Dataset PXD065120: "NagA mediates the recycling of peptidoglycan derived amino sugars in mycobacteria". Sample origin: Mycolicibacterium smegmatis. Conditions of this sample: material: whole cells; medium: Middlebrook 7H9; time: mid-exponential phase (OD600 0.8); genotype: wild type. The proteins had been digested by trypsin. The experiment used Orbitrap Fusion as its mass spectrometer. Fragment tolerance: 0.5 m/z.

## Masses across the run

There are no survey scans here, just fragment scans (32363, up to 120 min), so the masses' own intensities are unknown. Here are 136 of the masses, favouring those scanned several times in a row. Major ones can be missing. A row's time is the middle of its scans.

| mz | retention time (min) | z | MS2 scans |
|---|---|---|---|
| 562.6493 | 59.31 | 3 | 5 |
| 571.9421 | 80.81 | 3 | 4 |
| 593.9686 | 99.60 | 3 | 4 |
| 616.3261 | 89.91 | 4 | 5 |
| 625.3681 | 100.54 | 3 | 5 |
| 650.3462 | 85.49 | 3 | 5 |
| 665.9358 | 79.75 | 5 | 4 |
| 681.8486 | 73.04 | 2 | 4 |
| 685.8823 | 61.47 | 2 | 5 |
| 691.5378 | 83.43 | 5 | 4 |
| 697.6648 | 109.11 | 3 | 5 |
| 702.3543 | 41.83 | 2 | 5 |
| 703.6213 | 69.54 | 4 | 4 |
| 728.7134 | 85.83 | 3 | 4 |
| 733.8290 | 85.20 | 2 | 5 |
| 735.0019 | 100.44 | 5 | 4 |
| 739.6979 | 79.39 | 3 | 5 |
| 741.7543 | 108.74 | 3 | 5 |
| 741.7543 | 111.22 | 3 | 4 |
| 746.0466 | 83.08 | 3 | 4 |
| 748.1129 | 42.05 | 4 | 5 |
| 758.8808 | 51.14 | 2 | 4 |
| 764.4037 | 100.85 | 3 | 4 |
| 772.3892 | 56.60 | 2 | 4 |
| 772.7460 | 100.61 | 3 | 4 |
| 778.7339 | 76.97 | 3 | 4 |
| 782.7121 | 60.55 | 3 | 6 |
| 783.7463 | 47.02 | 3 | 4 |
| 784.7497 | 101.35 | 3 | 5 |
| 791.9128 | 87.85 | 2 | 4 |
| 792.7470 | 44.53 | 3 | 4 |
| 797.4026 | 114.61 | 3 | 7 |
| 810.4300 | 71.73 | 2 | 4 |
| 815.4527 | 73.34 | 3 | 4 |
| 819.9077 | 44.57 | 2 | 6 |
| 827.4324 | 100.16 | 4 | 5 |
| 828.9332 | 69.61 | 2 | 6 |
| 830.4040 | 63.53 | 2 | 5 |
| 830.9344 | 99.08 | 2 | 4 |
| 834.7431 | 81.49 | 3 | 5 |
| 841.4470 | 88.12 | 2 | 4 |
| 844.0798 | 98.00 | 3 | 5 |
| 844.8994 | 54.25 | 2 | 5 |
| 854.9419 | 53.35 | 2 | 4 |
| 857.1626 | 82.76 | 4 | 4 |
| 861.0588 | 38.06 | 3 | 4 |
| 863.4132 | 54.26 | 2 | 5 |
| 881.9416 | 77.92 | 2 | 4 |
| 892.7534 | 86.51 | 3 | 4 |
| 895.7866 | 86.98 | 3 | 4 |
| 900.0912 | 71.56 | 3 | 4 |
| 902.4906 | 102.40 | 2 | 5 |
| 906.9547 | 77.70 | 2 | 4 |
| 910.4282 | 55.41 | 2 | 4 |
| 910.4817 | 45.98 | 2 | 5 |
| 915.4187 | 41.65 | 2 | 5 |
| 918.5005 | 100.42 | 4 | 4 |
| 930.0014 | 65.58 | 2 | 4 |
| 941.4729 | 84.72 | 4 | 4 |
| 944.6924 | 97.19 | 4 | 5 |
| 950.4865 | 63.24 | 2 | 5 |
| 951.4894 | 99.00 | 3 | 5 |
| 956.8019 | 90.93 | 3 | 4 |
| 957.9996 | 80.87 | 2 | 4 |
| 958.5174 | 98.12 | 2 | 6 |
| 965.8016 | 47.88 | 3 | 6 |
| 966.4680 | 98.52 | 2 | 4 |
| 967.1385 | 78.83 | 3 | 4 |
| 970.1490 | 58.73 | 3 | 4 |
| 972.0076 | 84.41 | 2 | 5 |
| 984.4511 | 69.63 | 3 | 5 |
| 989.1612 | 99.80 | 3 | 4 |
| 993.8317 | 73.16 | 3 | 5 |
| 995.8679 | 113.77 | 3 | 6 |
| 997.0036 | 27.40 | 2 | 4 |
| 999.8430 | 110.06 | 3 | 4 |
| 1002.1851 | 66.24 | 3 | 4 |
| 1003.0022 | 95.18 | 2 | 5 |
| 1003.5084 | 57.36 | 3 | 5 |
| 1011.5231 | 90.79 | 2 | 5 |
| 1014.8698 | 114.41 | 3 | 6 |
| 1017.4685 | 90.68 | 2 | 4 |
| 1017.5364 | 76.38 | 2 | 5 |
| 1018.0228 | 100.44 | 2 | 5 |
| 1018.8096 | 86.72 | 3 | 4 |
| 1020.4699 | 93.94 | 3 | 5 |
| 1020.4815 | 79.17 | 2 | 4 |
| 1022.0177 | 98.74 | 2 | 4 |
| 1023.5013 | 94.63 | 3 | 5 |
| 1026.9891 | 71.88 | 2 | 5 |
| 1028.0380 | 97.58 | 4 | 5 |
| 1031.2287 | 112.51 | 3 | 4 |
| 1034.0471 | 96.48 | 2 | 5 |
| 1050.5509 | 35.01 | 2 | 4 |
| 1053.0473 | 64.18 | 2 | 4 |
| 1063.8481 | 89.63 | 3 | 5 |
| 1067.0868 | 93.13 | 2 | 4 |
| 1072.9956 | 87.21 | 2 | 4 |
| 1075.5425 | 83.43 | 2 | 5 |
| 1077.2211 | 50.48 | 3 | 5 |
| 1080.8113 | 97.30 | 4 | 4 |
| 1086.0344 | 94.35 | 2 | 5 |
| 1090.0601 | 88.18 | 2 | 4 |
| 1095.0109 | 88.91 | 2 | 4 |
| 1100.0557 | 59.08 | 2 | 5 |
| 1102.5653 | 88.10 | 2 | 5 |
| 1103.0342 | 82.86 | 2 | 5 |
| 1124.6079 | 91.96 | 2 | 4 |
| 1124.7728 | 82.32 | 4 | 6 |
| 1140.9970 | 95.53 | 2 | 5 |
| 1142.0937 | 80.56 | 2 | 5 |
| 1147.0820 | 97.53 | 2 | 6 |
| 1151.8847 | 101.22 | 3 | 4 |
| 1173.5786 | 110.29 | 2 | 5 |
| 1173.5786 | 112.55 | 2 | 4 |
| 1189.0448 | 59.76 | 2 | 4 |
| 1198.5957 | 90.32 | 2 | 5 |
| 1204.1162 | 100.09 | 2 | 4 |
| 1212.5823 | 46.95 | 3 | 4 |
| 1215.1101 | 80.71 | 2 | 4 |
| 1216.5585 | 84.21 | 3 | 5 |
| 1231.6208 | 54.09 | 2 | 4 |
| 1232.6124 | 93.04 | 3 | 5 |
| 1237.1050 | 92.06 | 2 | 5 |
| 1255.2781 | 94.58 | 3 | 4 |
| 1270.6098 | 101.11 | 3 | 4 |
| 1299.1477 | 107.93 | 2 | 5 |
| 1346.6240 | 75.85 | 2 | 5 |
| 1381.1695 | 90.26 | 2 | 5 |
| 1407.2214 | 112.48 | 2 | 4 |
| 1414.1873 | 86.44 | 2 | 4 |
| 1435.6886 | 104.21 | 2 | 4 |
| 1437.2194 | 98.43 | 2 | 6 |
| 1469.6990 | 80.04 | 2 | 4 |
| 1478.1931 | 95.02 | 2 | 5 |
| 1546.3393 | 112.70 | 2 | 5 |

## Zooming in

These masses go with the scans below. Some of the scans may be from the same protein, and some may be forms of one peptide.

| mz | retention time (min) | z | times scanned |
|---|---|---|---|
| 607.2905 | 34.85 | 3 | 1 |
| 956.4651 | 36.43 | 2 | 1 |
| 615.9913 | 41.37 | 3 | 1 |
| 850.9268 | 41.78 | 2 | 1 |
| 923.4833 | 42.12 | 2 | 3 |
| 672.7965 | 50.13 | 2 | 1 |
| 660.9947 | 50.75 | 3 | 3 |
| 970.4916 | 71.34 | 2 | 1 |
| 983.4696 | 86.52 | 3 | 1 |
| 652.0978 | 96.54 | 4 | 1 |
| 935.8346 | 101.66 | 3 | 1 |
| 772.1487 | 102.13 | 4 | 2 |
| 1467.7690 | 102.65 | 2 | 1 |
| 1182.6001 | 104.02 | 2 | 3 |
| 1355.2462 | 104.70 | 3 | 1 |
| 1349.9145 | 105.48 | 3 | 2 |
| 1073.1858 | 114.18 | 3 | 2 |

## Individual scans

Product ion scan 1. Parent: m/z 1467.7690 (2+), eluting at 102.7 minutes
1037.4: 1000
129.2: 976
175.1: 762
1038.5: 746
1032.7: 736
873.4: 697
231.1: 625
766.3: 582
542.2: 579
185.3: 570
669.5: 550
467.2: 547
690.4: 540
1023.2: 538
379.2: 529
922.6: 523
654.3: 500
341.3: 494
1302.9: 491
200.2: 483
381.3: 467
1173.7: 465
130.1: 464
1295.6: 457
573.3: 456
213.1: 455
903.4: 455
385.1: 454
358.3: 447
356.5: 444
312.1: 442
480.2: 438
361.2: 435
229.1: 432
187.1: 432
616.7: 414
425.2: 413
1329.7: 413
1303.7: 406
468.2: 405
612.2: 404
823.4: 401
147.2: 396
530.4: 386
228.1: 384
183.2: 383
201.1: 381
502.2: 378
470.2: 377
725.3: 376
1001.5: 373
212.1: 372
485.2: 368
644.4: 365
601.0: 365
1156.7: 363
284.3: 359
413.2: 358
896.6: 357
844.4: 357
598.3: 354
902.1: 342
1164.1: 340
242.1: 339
Top hit: ELSIKHDVDPNEVVSVGDEVEALVLTK (prob. 90%)
Peak labels: 1037.4 [b9]; 1038.5 [b9 iso1]; 690.4 [b6-18]; 922.6 [b8]; 1173.7 [y11]; 573.3 [y5]; 312.1 [b3-18]; 361.2 [y3]; 425.2 [b4-18]; 823.4 [b7]; 147.2 [y1]; 1001.5 [y9]; 644.4 [y6]

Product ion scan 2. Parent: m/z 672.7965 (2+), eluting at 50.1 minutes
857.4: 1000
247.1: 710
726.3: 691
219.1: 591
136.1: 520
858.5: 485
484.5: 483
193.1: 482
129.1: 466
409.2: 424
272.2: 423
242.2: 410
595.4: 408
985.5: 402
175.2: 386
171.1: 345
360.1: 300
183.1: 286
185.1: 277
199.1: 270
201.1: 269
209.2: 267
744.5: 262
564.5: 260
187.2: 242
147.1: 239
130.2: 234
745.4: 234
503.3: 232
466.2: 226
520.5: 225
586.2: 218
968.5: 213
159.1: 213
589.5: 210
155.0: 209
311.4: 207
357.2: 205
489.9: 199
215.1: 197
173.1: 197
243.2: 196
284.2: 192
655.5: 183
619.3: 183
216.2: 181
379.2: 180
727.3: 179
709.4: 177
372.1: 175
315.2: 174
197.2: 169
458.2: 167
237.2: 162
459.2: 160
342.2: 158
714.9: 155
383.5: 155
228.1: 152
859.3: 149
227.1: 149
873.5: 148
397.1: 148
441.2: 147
Top hit: DMLQMMGEHPR (prob. 99%)
Peak labels: 857.4 [y7]; 247.1 [b2]; 726.3 [y6]; 219.1 [a2]; 858.5 [y7 iso1]; 409.2 [y3]; 272.2 [y2]; 595.4 [y5]; 985.5 [y8]; 175.2 [y1]; 360.1 [b3]; 968.5 [y8-17]; 619.3 [b5]; 727.3 [y6 iso1]; 342.2 [b3-18]

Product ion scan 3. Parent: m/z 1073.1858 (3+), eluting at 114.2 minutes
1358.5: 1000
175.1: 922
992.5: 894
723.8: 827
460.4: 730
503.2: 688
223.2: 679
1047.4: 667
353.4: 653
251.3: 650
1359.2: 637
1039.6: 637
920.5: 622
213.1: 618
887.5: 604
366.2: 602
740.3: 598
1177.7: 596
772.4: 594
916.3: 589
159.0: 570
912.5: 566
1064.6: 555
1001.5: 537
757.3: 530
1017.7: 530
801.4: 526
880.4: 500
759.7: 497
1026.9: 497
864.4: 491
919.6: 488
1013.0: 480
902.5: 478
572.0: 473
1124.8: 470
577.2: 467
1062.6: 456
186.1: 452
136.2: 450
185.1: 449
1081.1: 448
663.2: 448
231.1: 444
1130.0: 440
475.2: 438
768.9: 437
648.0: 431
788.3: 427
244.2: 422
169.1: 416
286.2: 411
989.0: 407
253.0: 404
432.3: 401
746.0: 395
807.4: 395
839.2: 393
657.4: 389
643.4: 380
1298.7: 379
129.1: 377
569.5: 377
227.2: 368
Top hit: HIDHPSEVVQVGDEVTVEVLDVDMDRER (prob. 90%)
Peak labels: 1358.5 [y24(2+)]; 175.1 [y1]; 460.4 [y3]; 503.2 [b4]; 223.2 [a2]; 920.5 [y7]; 366.2 [b3]; 572.0 [b10(2+)]; 989.0 [y17(2+)]; 1298.7 [b12]

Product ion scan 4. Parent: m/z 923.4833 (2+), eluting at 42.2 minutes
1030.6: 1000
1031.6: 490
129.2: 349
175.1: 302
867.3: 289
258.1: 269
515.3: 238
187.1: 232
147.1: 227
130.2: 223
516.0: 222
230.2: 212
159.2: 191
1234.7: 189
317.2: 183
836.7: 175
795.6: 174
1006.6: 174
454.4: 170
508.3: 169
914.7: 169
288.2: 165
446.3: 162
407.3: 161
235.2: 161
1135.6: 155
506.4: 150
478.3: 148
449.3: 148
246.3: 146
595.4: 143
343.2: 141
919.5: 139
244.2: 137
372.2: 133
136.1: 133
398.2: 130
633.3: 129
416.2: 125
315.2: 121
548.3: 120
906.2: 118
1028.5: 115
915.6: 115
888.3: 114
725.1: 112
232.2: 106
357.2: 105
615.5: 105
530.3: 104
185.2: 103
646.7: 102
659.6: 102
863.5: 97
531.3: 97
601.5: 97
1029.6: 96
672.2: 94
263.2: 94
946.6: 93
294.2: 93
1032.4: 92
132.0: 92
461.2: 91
Top hit: AWGTIEELKEKDEAVK (prob. 99%)
Peak labels: 129.2 [y1-18]; 258.1 [b2]; 147.1 [y1]; 230.2 [a2]; 159.2 [imm(W)]; 317.2 [y3]; 914.7 [parent-18(2+)]; 446.3 [y4]; 246.3 [y2]; 398.2 [b4-18]; 416.2 [b4]; 315.2 [b3]; 1028.5 [b9]; 530.3 [y9(2+)]; 659.6 [y11(2+)]; 1029.6 [b9 iso1]; 946.6 [y8]

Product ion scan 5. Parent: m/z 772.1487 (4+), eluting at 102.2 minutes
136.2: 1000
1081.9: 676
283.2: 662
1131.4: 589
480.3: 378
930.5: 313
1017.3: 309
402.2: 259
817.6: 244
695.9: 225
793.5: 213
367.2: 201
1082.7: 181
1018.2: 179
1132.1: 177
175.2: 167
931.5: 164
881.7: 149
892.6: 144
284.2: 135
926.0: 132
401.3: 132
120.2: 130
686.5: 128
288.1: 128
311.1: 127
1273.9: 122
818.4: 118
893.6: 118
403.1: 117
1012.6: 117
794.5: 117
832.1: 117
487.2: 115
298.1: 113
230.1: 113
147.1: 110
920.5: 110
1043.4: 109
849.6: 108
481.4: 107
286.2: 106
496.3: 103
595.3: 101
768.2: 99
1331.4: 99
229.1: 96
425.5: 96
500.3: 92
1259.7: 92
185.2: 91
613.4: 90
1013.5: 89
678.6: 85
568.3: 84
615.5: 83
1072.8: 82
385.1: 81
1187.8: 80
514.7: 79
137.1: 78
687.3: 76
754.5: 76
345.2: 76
Top hit: YFNDGDIVEGTIVKVDRDEVLLDIGYK (prob. 99%)
Peak labels: 136.2 [imm(Y)]; 1081.9 [y19(2+)]; 283.2 [a2]; 1131.4 [y20(2+)]; 480.3 [y4]; 1017.3 [y18(2+)]; 367.2 [y3]; 881.7 [y15(2+)]; 120.2 [imm(F)]; 311.1 [b2]; 1273.9 [y23(2+)]; 832.1 [y14(2+)]; 147.1 [y1]; 920.5 [y8]; 849.6 [y23(3+)]; 481.4 [y4 iso1]; 595.3 [y5]; 1331.4 [y24(2+)]; 678.6 [y18(3+)]; 1187.8 [y21(2+)]; 754.5 [y20(3+)]

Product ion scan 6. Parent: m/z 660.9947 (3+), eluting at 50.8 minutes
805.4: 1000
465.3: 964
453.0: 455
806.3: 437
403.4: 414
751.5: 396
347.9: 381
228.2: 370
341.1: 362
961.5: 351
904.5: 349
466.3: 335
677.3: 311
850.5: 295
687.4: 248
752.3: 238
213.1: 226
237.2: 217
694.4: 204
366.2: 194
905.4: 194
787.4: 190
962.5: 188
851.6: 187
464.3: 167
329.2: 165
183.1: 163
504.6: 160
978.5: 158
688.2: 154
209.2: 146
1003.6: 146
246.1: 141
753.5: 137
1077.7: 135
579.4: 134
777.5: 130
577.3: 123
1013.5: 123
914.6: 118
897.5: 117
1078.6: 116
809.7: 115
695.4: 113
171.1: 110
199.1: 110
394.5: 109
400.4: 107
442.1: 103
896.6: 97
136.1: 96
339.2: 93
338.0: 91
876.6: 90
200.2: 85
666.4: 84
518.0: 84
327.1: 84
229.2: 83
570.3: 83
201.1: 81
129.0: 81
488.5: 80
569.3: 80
Top hit: HVEVPDQVVQVGDDAM(ox)VK (prob. 99%)
Peak labels: 805.4 [b7]; 465.3 [b4]; 453.0 [b8(2+)]; 806.3 [b7 iso1]; 403.4 [b7(2+)]; 751.5 [y7]; 347.9 [y6(2+)]; 228.2 [y2-18]; 904.5 [b8]; 466.3 [b4 iso1]; 677.3 [b6]; 850.5 [y8]; 237.2 [b2]; 694.4 [y6]; 366.2 [b3]; 905.4 [b8 iso1]; 787.4 [b7-18]; 851.6 [y8 iso1]; 464.3 [y4]; 978.5 [y9]; 209.2 [a2]; 1003.6 [b9]; 246.1 [y2]; 1077.7 [y10]; 579.4 [y5]; 1078.6 [y10 iso1]; 695.4 [y6 iso1]; 339.2 [b6(2+)]

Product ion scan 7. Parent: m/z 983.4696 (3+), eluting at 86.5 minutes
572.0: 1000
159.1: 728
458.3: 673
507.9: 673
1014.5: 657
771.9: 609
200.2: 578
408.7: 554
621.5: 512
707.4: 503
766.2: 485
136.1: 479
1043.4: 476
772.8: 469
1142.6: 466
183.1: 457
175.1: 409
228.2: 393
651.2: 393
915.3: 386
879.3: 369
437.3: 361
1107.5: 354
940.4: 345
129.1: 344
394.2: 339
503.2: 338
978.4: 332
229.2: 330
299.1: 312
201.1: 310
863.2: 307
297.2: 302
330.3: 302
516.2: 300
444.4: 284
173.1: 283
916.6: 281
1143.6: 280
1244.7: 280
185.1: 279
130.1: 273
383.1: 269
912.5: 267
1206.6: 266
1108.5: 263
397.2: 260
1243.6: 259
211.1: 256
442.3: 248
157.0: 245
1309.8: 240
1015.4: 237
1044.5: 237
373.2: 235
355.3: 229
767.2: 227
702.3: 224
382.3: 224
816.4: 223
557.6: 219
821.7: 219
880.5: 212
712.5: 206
Relative to scan 3, this peptide measures about 269.15 Da lighter. The peaks in common include scan 3's b4, b10(2+) and y1. Shifted by that mass: scan 3's y7 to 651.2 (y5 here).
Top hit: HIDHPSEVVQVGDEVTVEVLDVDM(ox)DR (prob. 99%)
Peak labels: 572.0 [b10(2+)]; 458.3 [b8(2+)]; 507.9 [b9(2+)]; 1014.5 [b9]; 771.9 [b14(2+)]; 408.7 [b7(2+)]; 621.5 [b11(2+)]; 707.4 [b13(2+)]; 766.2 [y6]; 1142.6 [b10]; 175.1 [y1]; 651.2 [y5]; 915.3 [b8]; 879.3 [y7]; 437.3 [y3]; 1107.5 [y9]; 503.2 [b4]; 978.4 [y8]; 1143.6 [b10 iso1]; 912.5 [b17-18(2+)]; 1206.6 [y10]; 1108.5 [y9 iso1]; 157.0 [y1-18]; 1015.4 [b9 iso1]; 767.2 [y6 iso1]; 816.4 [b7]; 821.7 [b15(2+)]; 880.5 [y7 iso1]

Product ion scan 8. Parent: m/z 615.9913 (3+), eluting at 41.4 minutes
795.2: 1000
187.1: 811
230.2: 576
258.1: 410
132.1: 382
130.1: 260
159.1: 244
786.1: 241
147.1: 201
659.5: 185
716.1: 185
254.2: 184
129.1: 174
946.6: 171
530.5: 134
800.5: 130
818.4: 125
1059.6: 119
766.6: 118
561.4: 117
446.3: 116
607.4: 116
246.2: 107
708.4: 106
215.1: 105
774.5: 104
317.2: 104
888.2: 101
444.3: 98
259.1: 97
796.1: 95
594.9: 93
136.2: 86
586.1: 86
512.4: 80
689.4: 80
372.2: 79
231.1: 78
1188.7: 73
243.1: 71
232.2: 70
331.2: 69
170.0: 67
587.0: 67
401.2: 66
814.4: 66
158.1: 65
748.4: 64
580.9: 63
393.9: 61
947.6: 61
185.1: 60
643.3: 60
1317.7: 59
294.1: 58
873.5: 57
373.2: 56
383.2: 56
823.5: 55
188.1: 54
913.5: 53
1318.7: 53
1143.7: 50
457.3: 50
Same neutral mass as scan 4, at another charge. Recurring here: that scan's b2, y1, y2, y3, y4, y8, y9(2+) and y11(2+).
Top hit: AWGTIEELKEKDEAVK (prob. 99%)
Peak labels: 795.2 [y14(2+)]; 230.2 [a2]; 258.1 [b2]; 130.1 [y1-17]; 159.1 [imm(W)]; 786.1 [y14-18(2+)]; 147.1 [y1]; 659.5 [y11(2+)]; 716.1 [y12(2+)]; 129.1 [y1-18]; 946.6 [y8]; 530.5 [y9(2+)]; 800.5 [y7-18]; 818.4 [y7]; 1059.6 [y9]; 766.6 [y13(2+)]; 561.4 [y5]; 446.3 [y4]; 246.2 [y2]; 317.2 [y3]; 888.2 [y15(2+)]; 594.9 [y10(2+)]; 689.4 [y6]; 1188.7 [y10]; 158.1 [b3(2+)]; 947.6 [y8 iso1]; 643.3 [b11(2+)]; 1317.7 [y11]; 1318.7 [y11 iso1]

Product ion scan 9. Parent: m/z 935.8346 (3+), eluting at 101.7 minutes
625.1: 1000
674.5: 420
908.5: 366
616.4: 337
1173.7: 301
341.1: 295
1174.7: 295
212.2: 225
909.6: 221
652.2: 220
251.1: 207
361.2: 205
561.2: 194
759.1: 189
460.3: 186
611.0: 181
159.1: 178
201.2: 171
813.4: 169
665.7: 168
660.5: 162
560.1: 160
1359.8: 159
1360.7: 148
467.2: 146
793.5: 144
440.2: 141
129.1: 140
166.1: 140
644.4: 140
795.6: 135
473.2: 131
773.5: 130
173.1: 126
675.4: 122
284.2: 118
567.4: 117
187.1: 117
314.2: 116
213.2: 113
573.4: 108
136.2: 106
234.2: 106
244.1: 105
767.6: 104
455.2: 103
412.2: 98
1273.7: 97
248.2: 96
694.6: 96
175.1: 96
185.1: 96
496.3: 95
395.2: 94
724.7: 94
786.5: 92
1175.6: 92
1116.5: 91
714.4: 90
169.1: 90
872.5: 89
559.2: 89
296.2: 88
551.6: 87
Compared with scan 1, the neutral mass is about 129.04 Da lighter. The peaks in common include that scan's y3, y5 and y6. Shifted by that mass: that scan's b8 to 793.5 (b7 here), b9 to 908.5 (b8 here), y9 to 872.5 (y8 here).
Top hit: LSIKHDVDPNEVVSVGDEVEALVLTK (prob. 99%)
Peak labels: 625.1 [b11(2+)]; 674.5 [b12(2+)]; 908.5 [b8]; 1173.7 [y11 or b22(2+)]; 909.6 [b8 iso1]; 361.2 [y3]; 460.3 [y4]; 201.2 [b2]; 1359.8 [y13]; 1360.7 [y13 iso1]; 793.5 [b7]; 129.1 [y1-18]; 644.4 [y6]; 773.5 [y7]; 173.1 [a2]; 314.2 [b3]; 573.4 [y5]; 767.6 [b14(2+)]; 248.2 [y2]; 1116.5 [y10]; 872.5 [y8]; 296.2 [b3-18]

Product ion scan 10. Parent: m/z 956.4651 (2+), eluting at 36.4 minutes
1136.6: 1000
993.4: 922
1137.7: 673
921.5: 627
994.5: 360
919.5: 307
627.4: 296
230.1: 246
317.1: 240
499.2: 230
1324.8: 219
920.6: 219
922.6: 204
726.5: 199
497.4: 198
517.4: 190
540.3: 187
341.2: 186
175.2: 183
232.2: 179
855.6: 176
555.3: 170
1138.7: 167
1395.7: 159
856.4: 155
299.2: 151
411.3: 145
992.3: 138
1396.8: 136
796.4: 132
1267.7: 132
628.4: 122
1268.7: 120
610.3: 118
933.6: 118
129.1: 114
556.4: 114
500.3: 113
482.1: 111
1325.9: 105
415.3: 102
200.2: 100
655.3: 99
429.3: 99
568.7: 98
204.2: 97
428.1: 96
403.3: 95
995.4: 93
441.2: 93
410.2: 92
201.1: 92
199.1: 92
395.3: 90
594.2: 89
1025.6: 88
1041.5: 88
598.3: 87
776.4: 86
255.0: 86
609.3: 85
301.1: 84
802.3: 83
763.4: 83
Top hit: ESTQAAGMPAIEVSAQHGK (prob. 99%)
Peak labels: 1136.6 [y11]; 1137.7 [y11 iso1]; 627.4 [y6]; 1324.8 [y13]; 726.5 [y7]; 517.4 [b5]; 540.3 [y5]; 341.2 [y3]; 855.6 [y8]; 1395.7 [y14]; 1396.8 [y14 iso1]; 1267.7 [y12 or b13-18]; 1325.9 [y13 iso1]; 429.3 [b4-17]; 204.2 [y2]; 199.1 [b2-18]; 776.4 [b8]

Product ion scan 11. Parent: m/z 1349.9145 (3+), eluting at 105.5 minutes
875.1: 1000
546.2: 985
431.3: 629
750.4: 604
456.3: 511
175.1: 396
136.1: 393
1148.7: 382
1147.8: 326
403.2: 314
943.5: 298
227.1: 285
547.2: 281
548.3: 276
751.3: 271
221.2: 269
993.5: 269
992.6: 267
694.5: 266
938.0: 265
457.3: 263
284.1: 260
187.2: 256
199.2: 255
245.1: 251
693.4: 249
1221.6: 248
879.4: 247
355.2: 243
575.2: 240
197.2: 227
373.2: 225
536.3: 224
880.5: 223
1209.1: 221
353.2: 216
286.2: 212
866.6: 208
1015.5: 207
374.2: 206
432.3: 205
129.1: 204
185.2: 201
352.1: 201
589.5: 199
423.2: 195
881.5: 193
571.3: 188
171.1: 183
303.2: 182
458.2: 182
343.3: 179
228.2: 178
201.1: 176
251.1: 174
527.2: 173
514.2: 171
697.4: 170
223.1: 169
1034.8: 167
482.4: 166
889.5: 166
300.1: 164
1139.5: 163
Top hit: YGMADSYDEQGNYIFPEGFDPETNEWLEGFDKQR (prob. 90%)
Peak labels: 875.1 [y14(2+)]; 546.2 [y4]; 431.3 [y3]; 750.4 [y6]; 175.1 [y1]; 136.1 [imm(Y)]; 1147.8 [y19(2+)]; 547.2 [y4 iso1]; 751.3 [y6 iso1]; 221.2 [b2]; 992.6 [y8]; 693.4 [y5]; 879.4 [y7]; 286.2 [y2-17]; 432.3 [y3 iso1]; 352.1 [b3]; 423.2 [b4]; 303.2 [y2]; 1034.8 [y17(2+)]

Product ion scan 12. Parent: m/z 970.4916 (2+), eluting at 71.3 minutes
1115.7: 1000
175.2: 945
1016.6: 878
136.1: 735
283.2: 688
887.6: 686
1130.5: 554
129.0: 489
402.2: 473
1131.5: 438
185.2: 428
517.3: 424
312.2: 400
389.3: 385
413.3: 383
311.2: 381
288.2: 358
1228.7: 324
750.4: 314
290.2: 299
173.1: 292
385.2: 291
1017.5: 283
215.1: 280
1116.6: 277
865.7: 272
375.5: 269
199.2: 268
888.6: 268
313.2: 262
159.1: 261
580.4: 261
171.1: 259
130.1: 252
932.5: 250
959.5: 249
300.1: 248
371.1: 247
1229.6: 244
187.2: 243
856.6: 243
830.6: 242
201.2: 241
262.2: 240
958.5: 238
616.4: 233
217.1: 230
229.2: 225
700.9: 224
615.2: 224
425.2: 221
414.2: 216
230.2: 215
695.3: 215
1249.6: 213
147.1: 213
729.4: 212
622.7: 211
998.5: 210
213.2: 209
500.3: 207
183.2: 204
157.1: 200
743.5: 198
Against scan 5, this peptide measures about 1145.60 Da lighter. Recurring here: that scan's b2. Moved by the same mass, divided by the ion's charge: that scan's y21(2+) to 615.2 (y11(2+) here), y23(2+) to 700.9 (y13(2+) here).
Top hit: YFNDGDIVEGTIVKVDR (prob. 99%)
Peak labels: 1115.7 [y10]; 175.2 [y1]; 1016.6 [y9]; 283.2 [a2]; 887.6 [y8]; 517.3 [y4]; 389.3 [y3]; 311.2 [b2]; 1228.7 [y11]; 290.2 [y2]; 1017.5 [y9 iso1]; 1116.6 [y10 iso1]; 888.6 [y8 iso1]; 580.4 [b5-17]; 1229.6 [y11 iso1]; 830.6 [y7]; 616.4 [y5]; 700.9 [y13(2+)]; 615.2 [y11(2+)]; 425.2 [b3]; 695.3 [b6-17]; 729.4 [y6]; 157.1 [y1-18]

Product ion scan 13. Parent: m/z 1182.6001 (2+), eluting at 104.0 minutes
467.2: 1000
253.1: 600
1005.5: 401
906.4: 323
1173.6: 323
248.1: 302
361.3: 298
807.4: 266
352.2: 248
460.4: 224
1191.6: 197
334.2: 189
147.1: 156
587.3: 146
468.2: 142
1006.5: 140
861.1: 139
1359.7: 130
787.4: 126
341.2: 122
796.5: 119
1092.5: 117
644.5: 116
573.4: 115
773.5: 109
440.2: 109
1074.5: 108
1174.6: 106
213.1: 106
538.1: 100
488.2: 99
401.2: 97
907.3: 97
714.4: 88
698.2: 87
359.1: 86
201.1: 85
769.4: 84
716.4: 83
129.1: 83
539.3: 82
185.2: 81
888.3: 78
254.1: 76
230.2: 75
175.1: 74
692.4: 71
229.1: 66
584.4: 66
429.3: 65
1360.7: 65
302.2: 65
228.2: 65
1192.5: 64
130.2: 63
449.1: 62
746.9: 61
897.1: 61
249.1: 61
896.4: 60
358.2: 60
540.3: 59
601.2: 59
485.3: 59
Against scan 9, this peptide measures about 441.30 Da lighter. Shared peaks include scan 9's y2, y3, y4, y5, y6, y7 and y13. Moved by the same mass: scan 9's b7 to 352.2 (b3 here), b8 to 467.2 (b4 here).
Top hit: HDVDPNEVVSVGDEVEALVLTK (prob. 99%)
Peak labels: 467.2 [b4]; 253.1 [b2]; 1005.5 [b9]; 906.4 [b8]; 248.1 [y2]; 361.3 [y3]; 807.4 [b7]; 352.2 [b3]; 460.4 [y4]; 1191.6 [b11]; 334.2 [b3-18]; 147.1 [y1]; 587.3 [y11(2+) or b11-18(2+)]; 468.2 [b4 iso1]; 1006.5 [b9 iso1]; 861.1 [b16(2+)]; 1359.7 [y13]; 796.5 [b15(2+)]; 1092.5 [b10]; 644.5 [y6]; 573.4 [y5]; 773.5 [y7]; 1074.5 [b10-18]; 907.3 [b8 iso1]; 129.1 [y1-18]; 888.3 [b8-18]; 230.2 [y2-18]; 1360.7 [y13 iso1]; 1192.5 [b11 iso1]; 449.1 [b4-18]; 746.9 [b14(2+)]

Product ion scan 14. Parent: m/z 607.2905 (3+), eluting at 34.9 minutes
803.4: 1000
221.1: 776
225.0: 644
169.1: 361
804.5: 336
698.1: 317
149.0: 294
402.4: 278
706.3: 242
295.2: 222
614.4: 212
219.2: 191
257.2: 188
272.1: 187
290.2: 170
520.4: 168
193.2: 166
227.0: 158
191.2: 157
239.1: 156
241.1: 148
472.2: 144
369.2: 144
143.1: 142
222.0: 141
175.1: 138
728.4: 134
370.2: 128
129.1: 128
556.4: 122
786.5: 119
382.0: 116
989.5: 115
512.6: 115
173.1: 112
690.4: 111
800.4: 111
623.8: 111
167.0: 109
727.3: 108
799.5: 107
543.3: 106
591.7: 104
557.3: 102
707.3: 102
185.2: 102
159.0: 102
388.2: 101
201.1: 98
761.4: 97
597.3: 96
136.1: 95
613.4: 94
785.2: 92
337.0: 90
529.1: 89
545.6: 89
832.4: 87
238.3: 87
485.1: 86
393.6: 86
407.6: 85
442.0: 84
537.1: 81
Top hit: FAAAEAEAANAPVSNGSSR (prob. 99%)
Peak labels: 803.4 [y8]; 804.5 [y8 iso1]; 402.4 [y8(2+)]; 706.3 [y7]; 219.2 [b2]; 290.2 [b3]; 520.4 [y5]; 191.2 [a2]; 175.1 [y1 or y3(2+)]; 786.5 [y8-17]; 690.4 [b7]; 543.3 [b6-18]; 707.3 [y7 iso1]; 388.2 [y4-18]; 201.1 [b2-18]; 761.4 [b8]; 832.4 [b9]

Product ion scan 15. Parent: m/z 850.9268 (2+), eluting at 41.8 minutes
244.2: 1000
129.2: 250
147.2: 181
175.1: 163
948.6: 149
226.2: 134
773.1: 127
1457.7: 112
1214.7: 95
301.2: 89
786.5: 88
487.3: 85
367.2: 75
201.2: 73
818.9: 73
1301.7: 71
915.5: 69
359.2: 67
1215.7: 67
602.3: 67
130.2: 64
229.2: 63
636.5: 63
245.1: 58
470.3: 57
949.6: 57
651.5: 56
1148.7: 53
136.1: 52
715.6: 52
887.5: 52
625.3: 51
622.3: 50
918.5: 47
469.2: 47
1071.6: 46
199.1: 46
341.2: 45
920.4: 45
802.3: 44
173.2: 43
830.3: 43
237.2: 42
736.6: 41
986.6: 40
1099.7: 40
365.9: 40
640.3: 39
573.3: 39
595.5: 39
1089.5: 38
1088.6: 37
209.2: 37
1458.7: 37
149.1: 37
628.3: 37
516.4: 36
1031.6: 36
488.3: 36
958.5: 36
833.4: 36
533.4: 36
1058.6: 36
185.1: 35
Top hit: GWRVERVTDDAGSPR (prob. 99%)
Peak labels: 244.2 [b2]; 175.1 [y1]; 226.2 [b2-18]; 1457.7 [y13]; 1214.7 [b10]; 487.3 [y5]; 1301.7 [y12]; 359.2 [y3]; 1215.7 [b10 iso1]; 602.3 [y6]; 470.3 [y5-17]; 651.5 [y12(2+)]; 469.2 [y5-18]; 1071.6 [a9]; 341.2 [y3-18]; 1099.7 [b9]; 1458.7 [y13 iso1]; 628.3 [b5]; 488.3 [y5 iso1]

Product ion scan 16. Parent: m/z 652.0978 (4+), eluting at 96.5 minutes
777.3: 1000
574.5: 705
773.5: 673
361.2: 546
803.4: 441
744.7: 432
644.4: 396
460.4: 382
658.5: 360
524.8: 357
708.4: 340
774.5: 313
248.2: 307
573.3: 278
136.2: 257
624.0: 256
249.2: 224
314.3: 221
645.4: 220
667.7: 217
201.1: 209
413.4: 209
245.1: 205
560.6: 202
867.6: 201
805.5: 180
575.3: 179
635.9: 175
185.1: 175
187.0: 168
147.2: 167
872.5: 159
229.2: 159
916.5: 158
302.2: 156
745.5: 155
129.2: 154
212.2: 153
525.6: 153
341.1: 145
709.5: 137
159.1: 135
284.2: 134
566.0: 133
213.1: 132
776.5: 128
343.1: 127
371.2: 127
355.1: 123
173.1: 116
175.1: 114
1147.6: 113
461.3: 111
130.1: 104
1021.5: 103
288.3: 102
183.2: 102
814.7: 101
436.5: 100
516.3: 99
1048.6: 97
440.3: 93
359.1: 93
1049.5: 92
Against scan 9, this peptide measures about 200.12 Da lighter. Shared peaks include scan 9's y2, y3, y4, y6, y7 and y8. Moved by the same mass, divided by the ion's charge: scan 9's b8 to 708.4 (b6 here), b11(2+) to 524.8 (b9(2+) here), b12(2+) to 574.5 (b10(2+) here), b14(2+) to 667.7 (b12(2+) here).
Top hit: IKHDVDPNEVVSVGDEVEALVLTK (prob. 99%)
Peak labels: 574.5 [b10(2+)]; 773.5 [y7]; 361.2 [y3]; 803.4 [b15(2+)]; 644.4 [y6]; 460.4 [y4]; 658.5 [b12-18(2+)]; 524.8 [b9(2+)]; 708.4 [b6]; 774.5 [y7 iso1]; 248.2 [y2]; 624.0 [b11(2+)]; 645.4 [y6 iso1]; 667.7 [b12(2+)]; 867.6 [b16(2+)]; 805.5 [b7]; 147.2 [y1]; 872.5 [y8]; 129.2 [y1-18]; 709.5 [b6 iso1]; 1147.6 [b10]; 461.3 [y4 iso1]; 1048.6 [b9]

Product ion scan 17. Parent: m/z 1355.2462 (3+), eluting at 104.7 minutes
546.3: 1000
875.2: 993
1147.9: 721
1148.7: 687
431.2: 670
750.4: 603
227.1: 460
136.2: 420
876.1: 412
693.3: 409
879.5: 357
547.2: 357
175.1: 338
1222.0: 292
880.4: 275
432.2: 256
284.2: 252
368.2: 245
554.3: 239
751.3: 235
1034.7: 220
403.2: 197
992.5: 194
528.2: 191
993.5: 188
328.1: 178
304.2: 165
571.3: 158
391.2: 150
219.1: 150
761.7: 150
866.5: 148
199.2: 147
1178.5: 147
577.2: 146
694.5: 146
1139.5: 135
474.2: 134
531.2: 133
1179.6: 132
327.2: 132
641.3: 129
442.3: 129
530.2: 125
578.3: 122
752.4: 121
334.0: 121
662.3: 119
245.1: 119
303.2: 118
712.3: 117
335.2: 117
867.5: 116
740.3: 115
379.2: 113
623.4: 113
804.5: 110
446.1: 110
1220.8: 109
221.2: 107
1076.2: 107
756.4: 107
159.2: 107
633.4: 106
Relative to scan 11, the neutral mass is about 16.00 Da heavier. The peaks in common include scan 11's y4, y5, y6, y7, y8, y14(2+), y17(2+) and y19(2+). Shifted by that mass: that scan's b3 to 368.2.
Top hit: YGM(ox)ADSYDEQGNYIFPEGFDPETNEWLEGFDKQR (prob. 99%)
Peak labels: 546.3 [y4]; 875.2 [y14(2+)]; 1147.9 [y19(2+)]; 431.2 [y3]; 750.4 [y6]; 136.2 [imm(Y)]; 693.3 [y5]; 879.5 [y7]; 547.2 [y4 iso1]; 175.1 [y1]; 432.2 [y3 iso1]; 368.2 [b3]; 554.3 [b5]; 751.3 [y6 iso1]; 1034.7 [y17(2+)]; 992.5 [y8]; 1178.5 [y9]; 694.5 [y5 iso1]; 1179.6 [y9 iso1]; 641.3 [b6]; 303.2 [y2]; 221.2 [b2]; 159.2 [imm(W)]

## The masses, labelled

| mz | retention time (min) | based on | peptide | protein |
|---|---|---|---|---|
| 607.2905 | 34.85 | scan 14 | FAAAEAEAANAPVSNGSSR | rpsA |
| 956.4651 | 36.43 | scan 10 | ESTQAAGMPAIEVSAQHGK | O-methyltransferase (I7FCR3) |
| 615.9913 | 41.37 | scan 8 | AWGTIEELKEKDEAVK | rpsA |
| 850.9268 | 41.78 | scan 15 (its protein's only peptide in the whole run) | GWRVERVTDDAGSPR | Conserved hypothetical alanine and valine rich protein (I7G5V3) (rests on one peptide) |
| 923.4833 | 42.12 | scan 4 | AWGTIEELKEKDEAVK | rpsA |
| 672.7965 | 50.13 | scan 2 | DMLQMMGEHPR | O-methyltransferase (I7FCR3) |
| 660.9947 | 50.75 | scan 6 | HVEVPDQVVQVGDDAM(ox)VK | rpsA |
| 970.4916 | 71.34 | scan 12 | YFNDGDIVEGTIVKVDR | rpsA |
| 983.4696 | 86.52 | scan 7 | HIDHPSEVVQVGDEVTVEVLDVDM(ox)DR | rpsA |
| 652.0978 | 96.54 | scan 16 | IKHDVDPNEVVSVGDEVEALVLTK | rpsA |
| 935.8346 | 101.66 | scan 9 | LSIKHDVDPNEVVSVGDEVEALVLTK | rpsA |
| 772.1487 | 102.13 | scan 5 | YFNDGDIVEGTIVKVDRDEVLLDIGYK | rpsA |
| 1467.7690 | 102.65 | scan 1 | ELSIKHDVDPNEVVSVGDEVEALVLTK | rpsA |
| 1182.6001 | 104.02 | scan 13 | HDVDPNEVVSVGDEVEALVLTK | rpsA |
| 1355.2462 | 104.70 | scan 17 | YGM(ox)ADSYDEQGNYIFPEGFDPETNEWLEGFDKQR | rpsA |
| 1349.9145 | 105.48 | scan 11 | YGMADSYDEQGNYIFPEGFDPETNEWLEGFDKQR | rpsA |
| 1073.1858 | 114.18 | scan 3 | HIDHPSEVVQVGDEVTVEVLDVDMDRER | rpsA |

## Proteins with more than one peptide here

- Scans 1, 3, 4, 5, 6, 7, 8, 9, 11, 12, 13, 14, 16 and 17: 12 peptides of Small ribosomal subunit protein bS1 (rpsA, A0QYY6). These scans cover residues 32-58, 67-93, 112-127, 244-271, 330-347, 378-411 and 435-453 of its 479 residues.
- Scans 2 and 10: 2 peptides of O-methyltransferase (MSMEI_0217, I7FCR3). These scans cover residues 27-45 and 185-195 of its 218 residues.